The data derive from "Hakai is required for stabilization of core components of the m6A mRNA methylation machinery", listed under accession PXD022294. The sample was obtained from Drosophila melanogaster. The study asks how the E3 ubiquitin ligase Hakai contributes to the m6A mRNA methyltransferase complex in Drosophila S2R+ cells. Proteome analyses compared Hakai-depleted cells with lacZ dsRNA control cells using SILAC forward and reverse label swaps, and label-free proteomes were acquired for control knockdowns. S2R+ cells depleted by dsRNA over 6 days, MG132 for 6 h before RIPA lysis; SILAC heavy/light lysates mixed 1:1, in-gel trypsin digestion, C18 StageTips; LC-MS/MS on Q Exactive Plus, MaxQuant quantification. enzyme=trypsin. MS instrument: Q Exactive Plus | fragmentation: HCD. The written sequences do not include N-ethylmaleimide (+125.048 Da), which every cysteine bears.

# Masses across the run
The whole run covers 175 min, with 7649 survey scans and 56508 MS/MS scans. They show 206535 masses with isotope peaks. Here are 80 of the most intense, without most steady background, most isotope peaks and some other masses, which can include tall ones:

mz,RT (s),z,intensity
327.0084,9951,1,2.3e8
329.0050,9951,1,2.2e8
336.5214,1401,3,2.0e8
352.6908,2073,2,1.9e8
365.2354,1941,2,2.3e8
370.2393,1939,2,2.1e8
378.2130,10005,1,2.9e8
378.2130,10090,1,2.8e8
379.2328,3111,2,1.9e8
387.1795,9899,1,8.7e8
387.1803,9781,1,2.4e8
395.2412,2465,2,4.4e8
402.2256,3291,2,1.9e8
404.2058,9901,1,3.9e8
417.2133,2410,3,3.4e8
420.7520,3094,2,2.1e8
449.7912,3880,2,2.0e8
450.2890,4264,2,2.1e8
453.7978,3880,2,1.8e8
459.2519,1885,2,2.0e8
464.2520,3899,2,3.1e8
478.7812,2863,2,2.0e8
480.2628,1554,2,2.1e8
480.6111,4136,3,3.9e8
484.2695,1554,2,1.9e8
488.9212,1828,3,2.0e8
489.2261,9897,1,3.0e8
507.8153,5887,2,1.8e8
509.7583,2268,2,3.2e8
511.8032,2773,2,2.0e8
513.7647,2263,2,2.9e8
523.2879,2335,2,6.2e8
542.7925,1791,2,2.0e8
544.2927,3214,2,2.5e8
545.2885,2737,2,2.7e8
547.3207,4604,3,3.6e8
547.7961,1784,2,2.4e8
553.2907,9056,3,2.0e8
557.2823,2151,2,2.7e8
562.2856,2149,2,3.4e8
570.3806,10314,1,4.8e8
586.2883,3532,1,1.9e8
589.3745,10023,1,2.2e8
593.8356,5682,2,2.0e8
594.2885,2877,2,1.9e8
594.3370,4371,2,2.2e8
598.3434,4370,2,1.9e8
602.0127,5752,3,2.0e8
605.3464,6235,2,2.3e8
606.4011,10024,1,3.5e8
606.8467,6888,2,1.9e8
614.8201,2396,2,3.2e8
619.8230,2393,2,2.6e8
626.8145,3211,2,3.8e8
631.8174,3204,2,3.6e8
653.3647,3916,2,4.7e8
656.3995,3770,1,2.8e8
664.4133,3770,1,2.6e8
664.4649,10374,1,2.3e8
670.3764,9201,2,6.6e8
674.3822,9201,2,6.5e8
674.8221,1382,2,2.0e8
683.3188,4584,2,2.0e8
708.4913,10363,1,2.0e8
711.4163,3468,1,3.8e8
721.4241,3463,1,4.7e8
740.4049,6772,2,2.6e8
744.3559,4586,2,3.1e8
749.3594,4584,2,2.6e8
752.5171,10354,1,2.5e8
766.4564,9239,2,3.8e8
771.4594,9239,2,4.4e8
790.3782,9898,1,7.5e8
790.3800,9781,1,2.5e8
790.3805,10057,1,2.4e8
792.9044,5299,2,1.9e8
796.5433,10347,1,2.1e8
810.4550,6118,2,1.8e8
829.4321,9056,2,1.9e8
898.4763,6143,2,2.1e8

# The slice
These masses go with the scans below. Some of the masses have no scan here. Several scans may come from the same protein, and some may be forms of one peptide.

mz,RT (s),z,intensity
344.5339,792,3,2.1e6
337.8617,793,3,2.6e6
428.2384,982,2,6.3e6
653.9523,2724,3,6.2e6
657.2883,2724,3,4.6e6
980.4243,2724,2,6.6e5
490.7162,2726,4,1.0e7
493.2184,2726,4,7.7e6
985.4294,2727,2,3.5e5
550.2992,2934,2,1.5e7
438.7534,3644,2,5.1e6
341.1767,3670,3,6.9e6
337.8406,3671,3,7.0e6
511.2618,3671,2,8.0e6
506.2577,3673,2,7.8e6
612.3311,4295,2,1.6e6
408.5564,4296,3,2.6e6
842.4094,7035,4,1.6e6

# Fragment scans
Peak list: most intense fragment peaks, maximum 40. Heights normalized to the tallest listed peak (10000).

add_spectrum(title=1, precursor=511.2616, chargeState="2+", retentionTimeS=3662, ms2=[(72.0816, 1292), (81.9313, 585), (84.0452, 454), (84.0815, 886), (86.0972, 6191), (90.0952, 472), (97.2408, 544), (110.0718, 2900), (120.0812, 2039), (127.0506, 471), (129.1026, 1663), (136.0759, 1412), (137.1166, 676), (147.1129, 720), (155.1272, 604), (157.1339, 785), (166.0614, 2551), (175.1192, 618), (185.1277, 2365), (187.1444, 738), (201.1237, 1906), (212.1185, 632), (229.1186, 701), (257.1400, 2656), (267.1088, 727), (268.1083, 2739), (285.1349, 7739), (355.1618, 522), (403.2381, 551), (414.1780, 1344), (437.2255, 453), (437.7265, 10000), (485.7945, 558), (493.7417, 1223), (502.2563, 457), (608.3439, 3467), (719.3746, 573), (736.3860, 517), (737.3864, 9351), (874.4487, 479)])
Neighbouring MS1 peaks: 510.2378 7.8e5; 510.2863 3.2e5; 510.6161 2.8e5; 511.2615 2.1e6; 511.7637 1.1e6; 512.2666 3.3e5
Suggested sequence: FHEFYIR[Label:13C(6)15N(4)]
How sure: probable
Marked peaks: 84.0452 (imm(E-H2O)), 86.0972 (imm(L/I)), 110.0718 (imm(H)), 120.0812 (imm(F)), 136.0759 (imm(Y)), 185.1277 (y1), 257.1400 (a2), 267.1088 (internal HE), 285.1349 (b2), 414.1780 (b3), 437.7265 (y6 2+), 502.2563 (p-H2O 2+), 608.3439 (y4), 719.3746 (y5-H2O), 737.3864 (y5), 874.4487 (y6)

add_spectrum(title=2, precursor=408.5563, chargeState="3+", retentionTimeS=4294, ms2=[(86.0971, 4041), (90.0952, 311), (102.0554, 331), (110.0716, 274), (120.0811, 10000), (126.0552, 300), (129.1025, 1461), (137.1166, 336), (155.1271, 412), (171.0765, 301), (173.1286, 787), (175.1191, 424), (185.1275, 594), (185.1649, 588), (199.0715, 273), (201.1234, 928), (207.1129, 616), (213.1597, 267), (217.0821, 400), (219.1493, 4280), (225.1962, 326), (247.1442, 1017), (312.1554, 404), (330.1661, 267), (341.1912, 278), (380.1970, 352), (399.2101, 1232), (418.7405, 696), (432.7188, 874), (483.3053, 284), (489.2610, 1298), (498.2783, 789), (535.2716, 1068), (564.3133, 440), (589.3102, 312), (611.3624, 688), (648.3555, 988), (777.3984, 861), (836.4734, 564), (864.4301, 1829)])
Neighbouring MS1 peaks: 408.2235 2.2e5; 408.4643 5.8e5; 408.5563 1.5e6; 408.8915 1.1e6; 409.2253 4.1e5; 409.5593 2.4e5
Suggested sequence: FVLSELGHADK[Label:13C(6)15N(2)]
How sure: confident
Marked peaks: 86.0971 (imm(L/I)), 102.0554 (imm(E)), 110.0716 (imm(H)), 120.0811 (imm(F)), 137.1166 (y1-H2O), 155.1271 (y1), 173.1286 (internal LS-CO), 185.1649 (internal VL-CO), 199.0715 (internal SE-H2O), 201.1234 (internal LS), 213.1597 (internal VL), 217.0821 (internal SE), 219.1493 (a2), 247.1442 (b2), 312.1554 (internal LSE-H2O), 330.1661 (internal LSE), 341.1912 (y3), 380.1970 (y7-H2O 2+), 432.7188 (y8 2+), 489.2610 (y9 2+), 535.2716 (y5), 648.3555 (y6), 777.3984 (y7), 864.4301 (y8)

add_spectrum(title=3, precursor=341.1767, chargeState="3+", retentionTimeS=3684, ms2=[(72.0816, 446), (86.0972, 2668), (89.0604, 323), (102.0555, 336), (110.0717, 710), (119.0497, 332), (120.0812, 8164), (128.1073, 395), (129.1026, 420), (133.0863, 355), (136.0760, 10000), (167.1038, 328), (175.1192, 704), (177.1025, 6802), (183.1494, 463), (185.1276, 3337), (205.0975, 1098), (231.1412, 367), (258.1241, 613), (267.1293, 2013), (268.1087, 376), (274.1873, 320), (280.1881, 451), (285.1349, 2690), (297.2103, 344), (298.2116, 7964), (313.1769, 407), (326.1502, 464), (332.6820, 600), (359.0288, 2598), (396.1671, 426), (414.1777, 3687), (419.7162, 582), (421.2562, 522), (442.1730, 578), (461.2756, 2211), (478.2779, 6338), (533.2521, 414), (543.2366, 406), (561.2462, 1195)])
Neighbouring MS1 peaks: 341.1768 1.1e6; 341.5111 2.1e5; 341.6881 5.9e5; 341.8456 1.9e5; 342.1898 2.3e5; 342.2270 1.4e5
Same neutral mass as scan 1, in a different charge state and at about the same time. Shared peaks include that scan's b2, b3 and y1.
Suggested sequence: FHEFYIR[Label:13C(6)15N(4)]
How sure: probable
Marked peaks: 86.0972 (imm(L/I)), 102.0555 (imm(E)), 110.0717 (imm(H)), 120.0812 (imm(F)), 136.0760 (imm(Y)), 185.1276 (y1), 231.1412 (y3 2+), 285.1349 (b2), 298.2116 (y2), 396.1671 (b3-H2O), 414.1777 (b3), 461.2756 (y3), 533.2521 (a4), 543.2366 (b4-H2O), 561.2462 (b4)

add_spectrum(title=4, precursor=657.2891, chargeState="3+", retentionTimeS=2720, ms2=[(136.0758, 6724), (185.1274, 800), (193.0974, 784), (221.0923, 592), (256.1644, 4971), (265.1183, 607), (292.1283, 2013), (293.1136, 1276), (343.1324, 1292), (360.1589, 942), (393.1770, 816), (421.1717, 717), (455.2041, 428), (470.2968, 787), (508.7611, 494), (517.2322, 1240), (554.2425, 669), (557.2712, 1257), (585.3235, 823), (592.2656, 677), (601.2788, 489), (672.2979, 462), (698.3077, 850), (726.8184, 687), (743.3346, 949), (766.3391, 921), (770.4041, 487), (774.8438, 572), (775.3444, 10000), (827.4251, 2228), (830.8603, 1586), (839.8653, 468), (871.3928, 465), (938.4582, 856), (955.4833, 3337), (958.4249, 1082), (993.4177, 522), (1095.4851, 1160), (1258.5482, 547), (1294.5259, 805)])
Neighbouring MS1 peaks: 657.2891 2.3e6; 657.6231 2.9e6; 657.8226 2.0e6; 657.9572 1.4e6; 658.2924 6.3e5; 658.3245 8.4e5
Suggested sequence: AGYEPGHYHSQADWDAR[Label:13C(6)15N(4)]
How sure: confident
Marked peaks: 136.0758 (imm(Y)), 185.1274 (y1), 193.0974 (internal GY-CO), 221.0923 (internal GY), 256.1644 (y2), 265.1183 (internal YE-CO), 292.1283 (b3), 293.1136 (internal YE), 393.1770 (a4), 421.1717 (b4), 455.2041 (internal PGHY), 557.2712 (y4), 592.2656 (internal PGHYH), 672.2979 (y5), 698.3077 (y11 2+), 726.8184 (y12 2+), 743.3346 (y6), 766.3391 (y13-H2O 2+), 775.3444 (y13 2+), 830.8603 (y14-H2O 2+), 839.8653 (y14 2+), 871.3928 (y7), 958.4249 (y8), 1095.4851 (y9), 1258.5482 (y10)

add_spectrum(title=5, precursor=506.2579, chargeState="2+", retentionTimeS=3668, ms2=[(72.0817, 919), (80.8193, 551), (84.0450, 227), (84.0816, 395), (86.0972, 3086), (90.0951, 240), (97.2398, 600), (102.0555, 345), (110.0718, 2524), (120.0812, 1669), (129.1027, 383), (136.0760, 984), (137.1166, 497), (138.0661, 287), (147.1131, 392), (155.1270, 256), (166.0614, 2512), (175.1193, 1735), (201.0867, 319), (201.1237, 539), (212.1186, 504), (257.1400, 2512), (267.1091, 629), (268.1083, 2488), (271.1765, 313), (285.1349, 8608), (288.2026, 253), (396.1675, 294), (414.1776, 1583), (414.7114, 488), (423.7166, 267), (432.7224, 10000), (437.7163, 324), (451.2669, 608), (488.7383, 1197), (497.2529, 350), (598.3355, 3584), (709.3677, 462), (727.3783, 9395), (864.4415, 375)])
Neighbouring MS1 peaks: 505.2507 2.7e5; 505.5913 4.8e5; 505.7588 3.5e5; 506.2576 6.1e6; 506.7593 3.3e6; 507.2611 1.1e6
Relative to scan 3, this peptide measures about 10.01 Da lighter. The peaks in common include scan 3's b2 and b3. Moved by the same mass: that scan's y1 to 175.1193, y2 to 288.2026, y3 to 451.2669.
Suggested sequence: FHEFYIR
How sure: confident
Marked peaks: 84.0450 (imm(E-H2O)), 86.0972 (imm(L/I)), 102.0555 (imm(E)), 110.0718 (imm(H)), 120.0812 (imm(F)), 136.0760 (imm(Y)), 175.1193 (y1), 257.1400 (a2), 267.1091 (internal HE), 271.1765 (y2-NH3), 285.1349 (b2), 288.2026 (y2), 396.1675 (b3-H2O), 414.1776 (b3), 423.7166 (y6-H2O 2+), 432.7224 (y6 2+), 451.2669 (y3), 497.2529 (p-H2O 2+), 598.3355 (y4), 709.3677 (y5-H2O), 727.3783 (y5), 864.4415 (y6)

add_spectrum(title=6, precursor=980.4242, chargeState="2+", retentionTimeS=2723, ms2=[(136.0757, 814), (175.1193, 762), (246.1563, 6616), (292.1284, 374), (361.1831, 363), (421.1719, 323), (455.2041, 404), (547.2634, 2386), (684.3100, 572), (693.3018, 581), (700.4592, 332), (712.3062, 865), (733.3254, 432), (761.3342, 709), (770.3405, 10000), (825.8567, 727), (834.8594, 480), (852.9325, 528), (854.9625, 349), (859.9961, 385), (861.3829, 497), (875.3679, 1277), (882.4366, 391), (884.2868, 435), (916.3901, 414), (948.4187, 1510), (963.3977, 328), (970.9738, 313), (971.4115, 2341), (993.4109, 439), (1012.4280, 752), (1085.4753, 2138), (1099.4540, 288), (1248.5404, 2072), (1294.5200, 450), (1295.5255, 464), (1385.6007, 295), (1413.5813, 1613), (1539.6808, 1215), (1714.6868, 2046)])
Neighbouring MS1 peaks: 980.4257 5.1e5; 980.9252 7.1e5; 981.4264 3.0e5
Compared with scan 4, this peptide measures about 10.01 Da lighter. Recurring here: that scan's b3 and b4. Moved by the same mass: that scan's y1 to 175.1193, y2 to 246.1563, y4 to 547.2634, y6 to 733.3254, y7 to 861.3829.
Suggested sequence: AGYEPGHYHSQADWDAR
How sure: confident
Marked peaks: 136.0757 (imm(Y)), 175.1193 (y1), 246.1563 (y2), 292.1284 (b3), 361.1831 (y3), 421.1719 (b4), 455.2041 (internal PGHY), 547.2634 (y4), 684.3100 (a7), 693.3018 (y11 2+), 712.3062 (b7), 733.3254 (y6), 761.3342 (y13-H2O 2+), 770.3405 (y13 2+), 825.8567 (y14-H2O 2+), 834.8594 (y14 2+), 861.3829 (y7), 875.3679 (b8), 916.3901 (y15 2+), 948.4187 (y8), 971.4115 (p-H2O 2+), 1012.4280 (b9), 1085.4753 (y9), 1099.4540 (b10), 1248.5404 (y10), 1385.6007 (y11), 1413.5813 (b13), 1539.6808 (y13), 1714.6868 (b15)

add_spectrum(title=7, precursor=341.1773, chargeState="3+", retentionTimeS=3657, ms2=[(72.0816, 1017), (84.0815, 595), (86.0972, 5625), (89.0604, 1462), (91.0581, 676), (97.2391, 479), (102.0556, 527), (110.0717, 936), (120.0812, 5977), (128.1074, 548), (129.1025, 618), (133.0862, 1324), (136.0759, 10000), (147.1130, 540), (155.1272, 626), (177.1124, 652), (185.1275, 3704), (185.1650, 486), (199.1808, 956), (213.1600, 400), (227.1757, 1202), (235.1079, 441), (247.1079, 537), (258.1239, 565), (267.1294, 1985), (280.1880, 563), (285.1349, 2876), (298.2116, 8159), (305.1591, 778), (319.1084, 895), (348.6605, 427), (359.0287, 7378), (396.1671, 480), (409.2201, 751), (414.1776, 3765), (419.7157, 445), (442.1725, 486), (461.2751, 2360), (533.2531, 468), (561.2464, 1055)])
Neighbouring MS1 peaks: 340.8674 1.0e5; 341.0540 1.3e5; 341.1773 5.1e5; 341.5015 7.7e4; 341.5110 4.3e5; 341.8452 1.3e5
The same neutral mass as scan 1, at another charge and at about the same time. Shared peaks include that scan's b2, b3 and y1.
Suggested sequence: FHEFYIR[Label:13C(6)15N(4)]
How sure: probable
Marked peaks: 86.0972 (imm(L/I)), 102.0556 (imm(E)), 110.0717 (imm(H)), 120.0812 (imm(F)), 136.0759 (imm(Y)), 185.1275 (y1), 285.1349 (b2), 298.2116 (y2), 396.1671 (b3-H2O), 414.1776 (b3), 461.2751 (y3), 533.2531 (a4), 561.2464 (b4)

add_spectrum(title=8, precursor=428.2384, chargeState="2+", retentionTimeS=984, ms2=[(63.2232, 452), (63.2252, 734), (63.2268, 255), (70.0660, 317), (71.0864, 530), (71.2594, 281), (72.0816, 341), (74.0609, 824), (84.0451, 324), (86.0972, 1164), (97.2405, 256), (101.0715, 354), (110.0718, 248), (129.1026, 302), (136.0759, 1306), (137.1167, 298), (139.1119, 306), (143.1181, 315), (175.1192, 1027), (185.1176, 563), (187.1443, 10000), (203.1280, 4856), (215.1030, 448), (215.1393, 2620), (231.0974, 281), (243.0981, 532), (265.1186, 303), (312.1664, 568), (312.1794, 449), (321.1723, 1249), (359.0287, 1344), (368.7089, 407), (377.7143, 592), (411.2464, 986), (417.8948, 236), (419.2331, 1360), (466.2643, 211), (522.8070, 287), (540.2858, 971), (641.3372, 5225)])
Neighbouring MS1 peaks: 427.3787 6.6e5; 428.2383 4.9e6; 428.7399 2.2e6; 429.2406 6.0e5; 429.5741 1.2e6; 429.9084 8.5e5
Suggested sequence: TLTEVHR
How sure: confident
Marked peaks: 72.0816 (imm(V)), 74.0609 (a1), 84.0451 (imm(E-H2O)), 86.0972 (imm(L/I)), 110.0718 (imm(H)), 175.1192 (y1), 187.1443 (a2), 215.1393 (b2), 231.0974 (internal TE), 312.1664 (y5-H2O 2+), 312.1794 (y2), 321.1723 (y5 2+), 368.7089 (y6-H2O 2+), 377.7143 (y6 2+), 411.2464 (y3), 419.2331 (p-H2O 2+), 540.2858 (y4), 641.3372 (y5)

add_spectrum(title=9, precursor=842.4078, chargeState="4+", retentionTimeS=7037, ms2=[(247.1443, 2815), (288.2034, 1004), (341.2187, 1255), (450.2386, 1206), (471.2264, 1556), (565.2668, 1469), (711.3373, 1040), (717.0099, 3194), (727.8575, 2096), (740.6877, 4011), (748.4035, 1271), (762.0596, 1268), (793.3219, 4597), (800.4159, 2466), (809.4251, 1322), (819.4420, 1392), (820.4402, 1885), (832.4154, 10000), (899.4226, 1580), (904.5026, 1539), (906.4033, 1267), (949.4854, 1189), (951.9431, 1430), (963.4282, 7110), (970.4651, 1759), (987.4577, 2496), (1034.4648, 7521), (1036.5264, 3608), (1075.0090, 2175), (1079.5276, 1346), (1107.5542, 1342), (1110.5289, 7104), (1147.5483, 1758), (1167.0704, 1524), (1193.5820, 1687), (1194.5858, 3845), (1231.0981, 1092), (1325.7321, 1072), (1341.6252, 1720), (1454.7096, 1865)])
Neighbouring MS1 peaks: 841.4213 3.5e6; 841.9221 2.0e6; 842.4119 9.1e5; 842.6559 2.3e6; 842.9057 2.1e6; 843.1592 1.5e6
Suggested sequence: FVLSELGHADKLHNM[Oxidation]PDNNALAGLCDGM[Oxidation]VK
How sure: probable
Marked peaks: 247.1443 (b2), 450.2386 (y4), 565.2668 (y5), 717.0099 (b19 3+), 740.6877 (b20 3+), 793.3219 (y6), 906.4033 (y7), 963.4282 (y8), 970.4651 (y9-CH4SO), 1034.4648 (y9), 1075.0090 (b19 2+), 1110.5289 (b20 2+), 1147.5483 (y10), 1167.0704 (b21 2+), 1193.5820 (b22-H2O 2+), 1231.0981 (b23 2+)

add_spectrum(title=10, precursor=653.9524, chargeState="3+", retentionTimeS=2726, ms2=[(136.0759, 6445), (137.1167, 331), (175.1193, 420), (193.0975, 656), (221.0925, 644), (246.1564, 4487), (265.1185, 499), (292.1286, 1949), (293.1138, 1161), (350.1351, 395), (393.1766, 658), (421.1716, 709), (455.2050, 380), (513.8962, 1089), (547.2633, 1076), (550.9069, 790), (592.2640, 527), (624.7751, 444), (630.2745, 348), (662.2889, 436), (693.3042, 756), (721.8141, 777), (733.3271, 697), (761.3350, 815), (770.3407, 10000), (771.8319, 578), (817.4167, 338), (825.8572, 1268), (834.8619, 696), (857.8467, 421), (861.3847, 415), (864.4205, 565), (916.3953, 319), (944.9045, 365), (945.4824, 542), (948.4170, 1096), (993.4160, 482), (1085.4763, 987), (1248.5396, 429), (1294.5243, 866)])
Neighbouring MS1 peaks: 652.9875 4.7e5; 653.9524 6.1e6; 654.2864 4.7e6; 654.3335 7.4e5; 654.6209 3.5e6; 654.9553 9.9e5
The same neutral mass as scan 6, at another charge and at about the same time. The peaks in common include that scan's y7, y8, y9, y10, y11 2+, y13 2+, y14 2+ and y15 2+.
Suggested sequence: AGYEPGHYHSQADWDAR
How sure: confident
Marked peaks: 136.0759 (imm(Y)), 175.1193 (y1), 193.0975 (internal GY-CO), 221.0925 (internal GY), 246.1564 (y2), 265.1185 (internal YE-CO), 292.1286 (b3), 293.1138 (internal YE), 350.1351 (internal GYE), 393.1766 (a4), 421.1716 (b4), 455.2050 (internal PGHY), 547.2633 (y4), 592.2640 (internal PGHYH), 624.7751 (y10 2+), 630.2745 (y16 3+), 662.2889 (y5), 693.3042 (y11 2+), 721.8141 (y12 2+), 733.3271 (y6), 761.3350 (y13-H2O 2+), 770.3407 (y13 2+), 825.8572 (y14-H2O 2+), 834.8619 (y14 2+), 857.8467 (b15 2+), 861.3847 (y7), 916.3953 (y15 2+), 944.9045 (y16 2+), 948.4170 (y8), 1085.4763 (y9), 1248.5396 (y10)

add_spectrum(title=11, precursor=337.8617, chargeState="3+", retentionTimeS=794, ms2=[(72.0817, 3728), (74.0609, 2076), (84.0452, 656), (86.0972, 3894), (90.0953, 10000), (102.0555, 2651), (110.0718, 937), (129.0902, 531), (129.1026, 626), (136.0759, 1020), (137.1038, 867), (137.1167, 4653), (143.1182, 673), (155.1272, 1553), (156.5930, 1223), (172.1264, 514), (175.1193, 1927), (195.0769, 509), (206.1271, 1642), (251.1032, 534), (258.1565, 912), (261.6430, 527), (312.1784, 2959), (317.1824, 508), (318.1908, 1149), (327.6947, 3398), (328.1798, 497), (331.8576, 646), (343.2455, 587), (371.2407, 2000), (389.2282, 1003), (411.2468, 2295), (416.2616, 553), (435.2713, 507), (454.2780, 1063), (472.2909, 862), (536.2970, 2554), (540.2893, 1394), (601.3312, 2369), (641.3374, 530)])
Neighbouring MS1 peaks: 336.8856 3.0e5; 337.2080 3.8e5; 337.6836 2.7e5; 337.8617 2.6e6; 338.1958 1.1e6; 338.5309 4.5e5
Compared with scan 8, this peptide measures about 156.10 Da heavier. Recurring here: scan 8's y1, y2, y3, y4 and y5. Shifted by that mass: scan 8's b2 to 371.2407 (b3 here).
Suggested sequence: RTLTEVHR
How sure: confident
Marked peaks: 72.0817 (imm(V)), 74.0609 (imm(T)), 84.0452 (imm(E-H2O)), 86.0972 (imm(L/I)), 102.0555 (imm(E)), 110.0718 (imm(H)), 156.5930 (y2 2+), 175.1193 (y1), 206.1271 (y3 2+), 258.1565 (b2), 261.6430 (y4-H2O 2+), 312.1784 (y2), 331.8576 (p-H2O 3+), 343.2455 (a3), 371.2407 (b3), 411.2468 (y3), 454.2780 (b4-H2O), 472.2909 (b4), 540.2893 (y4), 601.3312 (b5), 641.3374 (y5)

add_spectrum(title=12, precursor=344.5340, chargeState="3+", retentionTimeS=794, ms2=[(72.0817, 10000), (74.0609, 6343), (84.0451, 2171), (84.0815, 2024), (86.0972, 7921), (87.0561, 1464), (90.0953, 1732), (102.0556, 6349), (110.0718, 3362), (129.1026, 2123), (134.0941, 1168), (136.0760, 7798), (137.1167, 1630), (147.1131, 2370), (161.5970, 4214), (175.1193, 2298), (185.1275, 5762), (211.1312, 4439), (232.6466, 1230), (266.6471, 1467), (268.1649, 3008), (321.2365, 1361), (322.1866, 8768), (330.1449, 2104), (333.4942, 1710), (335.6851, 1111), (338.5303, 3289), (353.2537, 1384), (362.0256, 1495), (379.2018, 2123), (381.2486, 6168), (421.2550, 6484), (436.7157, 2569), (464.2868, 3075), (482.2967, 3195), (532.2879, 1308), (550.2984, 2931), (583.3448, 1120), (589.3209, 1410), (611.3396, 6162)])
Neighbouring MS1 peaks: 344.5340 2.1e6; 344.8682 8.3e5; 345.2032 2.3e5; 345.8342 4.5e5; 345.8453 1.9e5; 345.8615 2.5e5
Suggested sequence: R[Label:13C(6)15N(4)]TLTEVHR[Label:13C(6)15N(4)]
How sure: confident
Marked peaks: 72.0817 (imm(V)), 74.0609 (imm(T)), 84.0451 (imm(E-H2O)), 86.0972 (imm(L/I)), 102.0556 (imm(E)), 110.0718 (imm(H)), 161.5970 (y2 2+), 185.1275 (y1), 211.1312 (y3 2+), 232.6466 (b4-H2O 2+), 266.6471 (y4-H2O 2+), 268.1649 (b2), 322.1866 (y2), 338.5303 (p-H2O 3+), 353.2537 (a3), 381.2486 (b3), 421.2550 (y3), 464.2868 (b4-H2O), 482.2967 (b4), 532.2879 (y4-H2O), 550.2984 (y4), 583.3448 (a5), 611.3396 (b5)

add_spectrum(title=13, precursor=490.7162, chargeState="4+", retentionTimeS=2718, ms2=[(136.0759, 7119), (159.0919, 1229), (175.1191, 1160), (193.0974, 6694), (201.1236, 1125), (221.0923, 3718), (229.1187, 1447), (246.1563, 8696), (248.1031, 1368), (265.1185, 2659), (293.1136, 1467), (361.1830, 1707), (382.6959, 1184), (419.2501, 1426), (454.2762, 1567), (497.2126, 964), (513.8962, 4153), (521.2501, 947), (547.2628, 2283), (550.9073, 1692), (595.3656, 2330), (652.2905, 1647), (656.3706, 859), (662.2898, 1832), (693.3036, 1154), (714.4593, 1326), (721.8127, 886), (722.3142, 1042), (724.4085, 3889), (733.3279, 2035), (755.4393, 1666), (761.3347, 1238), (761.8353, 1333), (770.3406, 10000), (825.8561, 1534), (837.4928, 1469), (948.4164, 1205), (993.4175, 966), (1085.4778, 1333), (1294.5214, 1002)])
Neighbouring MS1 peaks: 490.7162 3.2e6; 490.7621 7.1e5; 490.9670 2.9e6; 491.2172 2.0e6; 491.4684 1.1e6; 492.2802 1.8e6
Same neutral mass as scan 10, in a different charge state and at about the same time. Recurring here: scan 10's y4, y5, y6, y8, y9, y11 2+, y12 2+ and y13 2+.
Suggested sequence: AGYEPGHYHSQADWDAR
How sure: confident
Marked peaks: 136.0759 (imm(Y)), 159.0919 (imm(W)), 175.1191 (y1), 193.0974 (internal GY-CO), 221.0923 (internal GY), 246.1563 (y2), 265.1185 (internal YE-CO), 293.1136 (internal YE), 361.1830 (y3), 513.8962 (y13 3+), 547.2628 (y4), 662.2898 (y5), 693.3036 (y11 2+), 721.8127 (y12 2+), 722.3142 (y12 2+ 13C), 733.3279 (y6), 761.3347 (y13-H2O 2+), 761.8353 (y13-H2O 2+ 13C), 770.3406 (y13 2+), 825.8561 (y14-H2O 2+), 948.4164 (y8), 1085.4778 (y9)

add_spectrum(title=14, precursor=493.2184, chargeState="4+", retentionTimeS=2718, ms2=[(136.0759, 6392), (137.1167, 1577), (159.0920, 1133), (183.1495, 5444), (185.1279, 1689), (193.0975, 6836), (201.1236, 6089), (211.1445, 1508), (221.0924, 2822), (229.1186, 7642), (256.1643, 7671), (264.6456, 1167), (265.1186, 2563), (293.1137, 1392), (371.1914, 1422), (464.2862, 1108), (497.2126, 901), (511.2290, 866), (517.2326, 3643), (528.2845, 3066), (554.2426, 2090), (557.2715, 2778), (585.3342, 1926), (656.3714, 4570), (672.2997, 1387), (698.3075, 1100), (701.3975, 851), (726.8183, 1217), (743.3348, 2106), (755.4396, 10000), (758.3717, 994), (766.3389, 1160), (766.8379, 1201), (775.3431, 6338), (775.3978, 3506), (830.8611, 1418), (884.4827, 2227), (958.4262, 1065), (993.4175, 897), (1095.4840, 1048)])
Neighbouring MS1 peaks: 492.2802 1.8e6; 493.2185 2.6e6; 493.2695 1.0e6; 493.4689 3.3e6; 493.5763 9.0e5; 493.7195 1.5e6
The same neutral mass as scan 4, in a different charge state and at about the same time. The peaks in common include that scan's y4, y5, y6, y8, y9, y11 2+, y12 2+ and y13 2+.
Suggested sequence: AGYEPGHYHSQADWDAR[Label:13C(6)15N(4)]
How sure: confident
Marked peaks: 136.0759 (imm(Y)), 159.0920 (imm(W)), 185.1279 (y1), 256.1643 (y2), 371.1914 (y3), 517.2326 (y13 3+), 557.2715 (y4), 672.2997 (y5), 698.3075 (y11 2+), 726.8183 (y12 2+), 743.3348 (y6), 766.3389 (y13-H2O 2+), 766.8379 (y13-NH3 2+), 775.3431 (y13 2+), 830.8611 (y14-H2O 2+), 958.4262 (y8), 1095.4840 (y9)

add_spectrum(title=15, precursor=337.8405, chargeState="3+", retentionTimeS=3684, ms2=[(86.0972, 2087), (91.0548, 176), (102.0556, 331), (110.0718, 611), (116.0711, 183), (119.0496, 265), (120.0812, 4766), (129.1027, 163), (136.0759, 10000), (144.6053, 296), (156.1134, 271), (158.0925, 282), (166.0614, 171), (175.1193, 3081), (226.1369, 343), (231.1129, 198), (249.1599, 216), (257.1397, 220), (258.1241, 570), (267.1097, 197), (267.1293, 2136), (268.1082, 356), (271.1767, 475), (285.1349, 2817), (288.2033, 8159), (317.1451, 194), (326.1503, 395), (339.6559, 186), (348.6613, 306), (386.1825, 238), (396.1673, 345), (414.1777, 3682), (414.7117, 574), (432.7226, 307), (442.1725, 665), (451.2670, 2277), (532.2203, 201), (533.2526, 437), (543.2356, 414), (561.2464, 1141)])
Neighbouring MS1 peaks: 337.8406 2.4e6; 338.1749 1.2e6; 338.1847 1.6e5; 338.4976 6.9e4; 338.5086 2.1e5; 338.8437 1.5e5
Same neutral mass as scan 5, at another charge and at about the same time. Recurring here: that scan's b2, b3, y1, y2, y3 and y6 2+.
Suggested sequence: FHEFYIR
How sure: confident
Marked peaks: 86.0972 (imm(L/I)), 102.0556 (imm(E)), 110.0718 (imm(H)), 120.0812 (imm(F)), 136.0759 (imm(Y)), 144.6053 (y2 2+), 158.0925 (y1-NH3), 175.1193 (y1), 226.1369 (y3 2+), 257.1397 (a2), 267.1097 (internal HE), 271.1767 (y2-NH3), 285.1349 (b2), 288.2033 (y2), 386.1825 (a3), 396.1673 (b3-H2O), 414.1777 (b3), 432.7226 (y6 2+), 451.2670 (y3), 533.2526 (a4), 543.2356 (b4-H2O), 561.2464 (b4)

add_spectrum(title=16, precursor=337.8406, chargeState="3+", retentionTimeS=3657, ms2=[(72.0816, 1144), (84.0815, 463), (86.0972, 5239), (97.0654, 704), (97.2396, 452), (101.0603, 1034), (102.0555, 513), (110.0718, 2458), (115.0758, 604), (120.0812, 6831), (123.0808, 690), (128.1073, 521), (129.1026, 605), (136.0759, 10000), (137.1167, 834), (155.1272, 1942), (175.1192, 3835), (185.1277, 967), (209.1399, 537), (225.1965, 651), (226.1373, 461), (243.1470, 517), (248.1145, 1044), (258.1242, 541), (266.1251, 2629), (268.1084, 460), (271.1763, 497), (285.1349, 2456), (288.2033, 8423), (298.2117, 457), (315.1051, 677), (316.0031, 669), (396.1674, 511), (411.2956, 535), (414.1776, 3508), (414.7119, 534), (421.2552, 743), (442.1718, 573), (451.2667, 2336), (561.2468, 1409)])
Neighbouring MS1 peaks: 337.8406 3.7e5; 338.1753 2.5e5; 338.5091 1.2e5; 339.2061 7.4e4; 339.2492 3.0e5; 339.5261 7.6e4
Same precursor as scan 15 and at about the same time. Shared peaks include scan 15's b2, b3, b4, y1, y2, y3 and y3 2+.
Suggested sequence: FHEFYIR
How sure: probable
Marked peaks: 86.0972 (imm(L/I)), 102.0555 (imm(E)), 110.0718 (imm(H)), 120.0812 (imm(F)), 136.0759 (imm(Y)), 175.1192 (y1), 226.1373 (y3 2+), 271.1763 (y2-NH3), 285.1349 (b2), 288.2033 (y2), 396.1674 (b3-H2O), 414.1776 (b3), 451.2667 (y3), 561.2468 (b4)

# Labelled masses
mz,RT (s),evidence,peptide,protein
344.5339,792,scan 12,R[Label:13C(6)15N(4)]TLTEVHR[Label:13C(6)15N(4)],Gss2
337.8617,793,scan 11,RTLTEVHR,Gss2
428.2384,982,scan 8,TLTEVHR,Gss2
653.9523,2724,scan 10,AGYEPGHYHSQADWDAR,Gss2
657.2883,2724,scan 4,AGYEPGHYHSQADWDAR[Label:13C(6)15N(4)],Gss2
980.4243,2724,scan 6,AGYEPGHYHSQADWDAR,Gss2
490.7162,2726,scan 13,AGYEPGHYHSQADWDAR,Gss2
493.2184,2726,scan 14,AGYEPGHYHSQADWDAR[Label:13C(6)15N(4)],Gss2
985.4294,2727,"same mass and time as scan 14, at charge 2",AGYEPGHYHSQADWDAR[Label:13C(6)15N(4)],Gss2
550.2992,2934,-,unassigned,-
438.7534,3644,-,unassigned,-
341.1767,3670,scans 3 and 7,FHEFYIR[Label:13C(6)15N(4)],Gss2
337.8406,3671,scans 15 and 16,FHEFYIR,Gss2
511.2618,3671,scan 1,FHEFYIR[Label:13C(6)15N(4)],Gss2
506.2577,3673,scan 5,FHEFYIR,Gss2
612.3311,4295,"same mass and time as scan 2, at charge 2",FVLSELGHADK[Label:13C(6)15N(2)],Gss2
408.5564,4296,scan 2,FVLSELGHADK[Label:13C(6)15N(2)],Gss2
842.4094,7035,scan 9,FVLSELGHADKLHNM[Oxidation]PDNNALAGLCDGM[Oxidation]VK,Gss2

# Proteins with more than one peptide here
- Scans 1, 2, 3, 4, 5, 6, 7, 8, 9, 10, 11, 12, 13, 14, 15 and 16: 6 peptides of Glutathione synthetase (Gss2, Q86B44). These scans cover residues 241-270, 298-304, 315-322 and 346-362 of its 562 residues.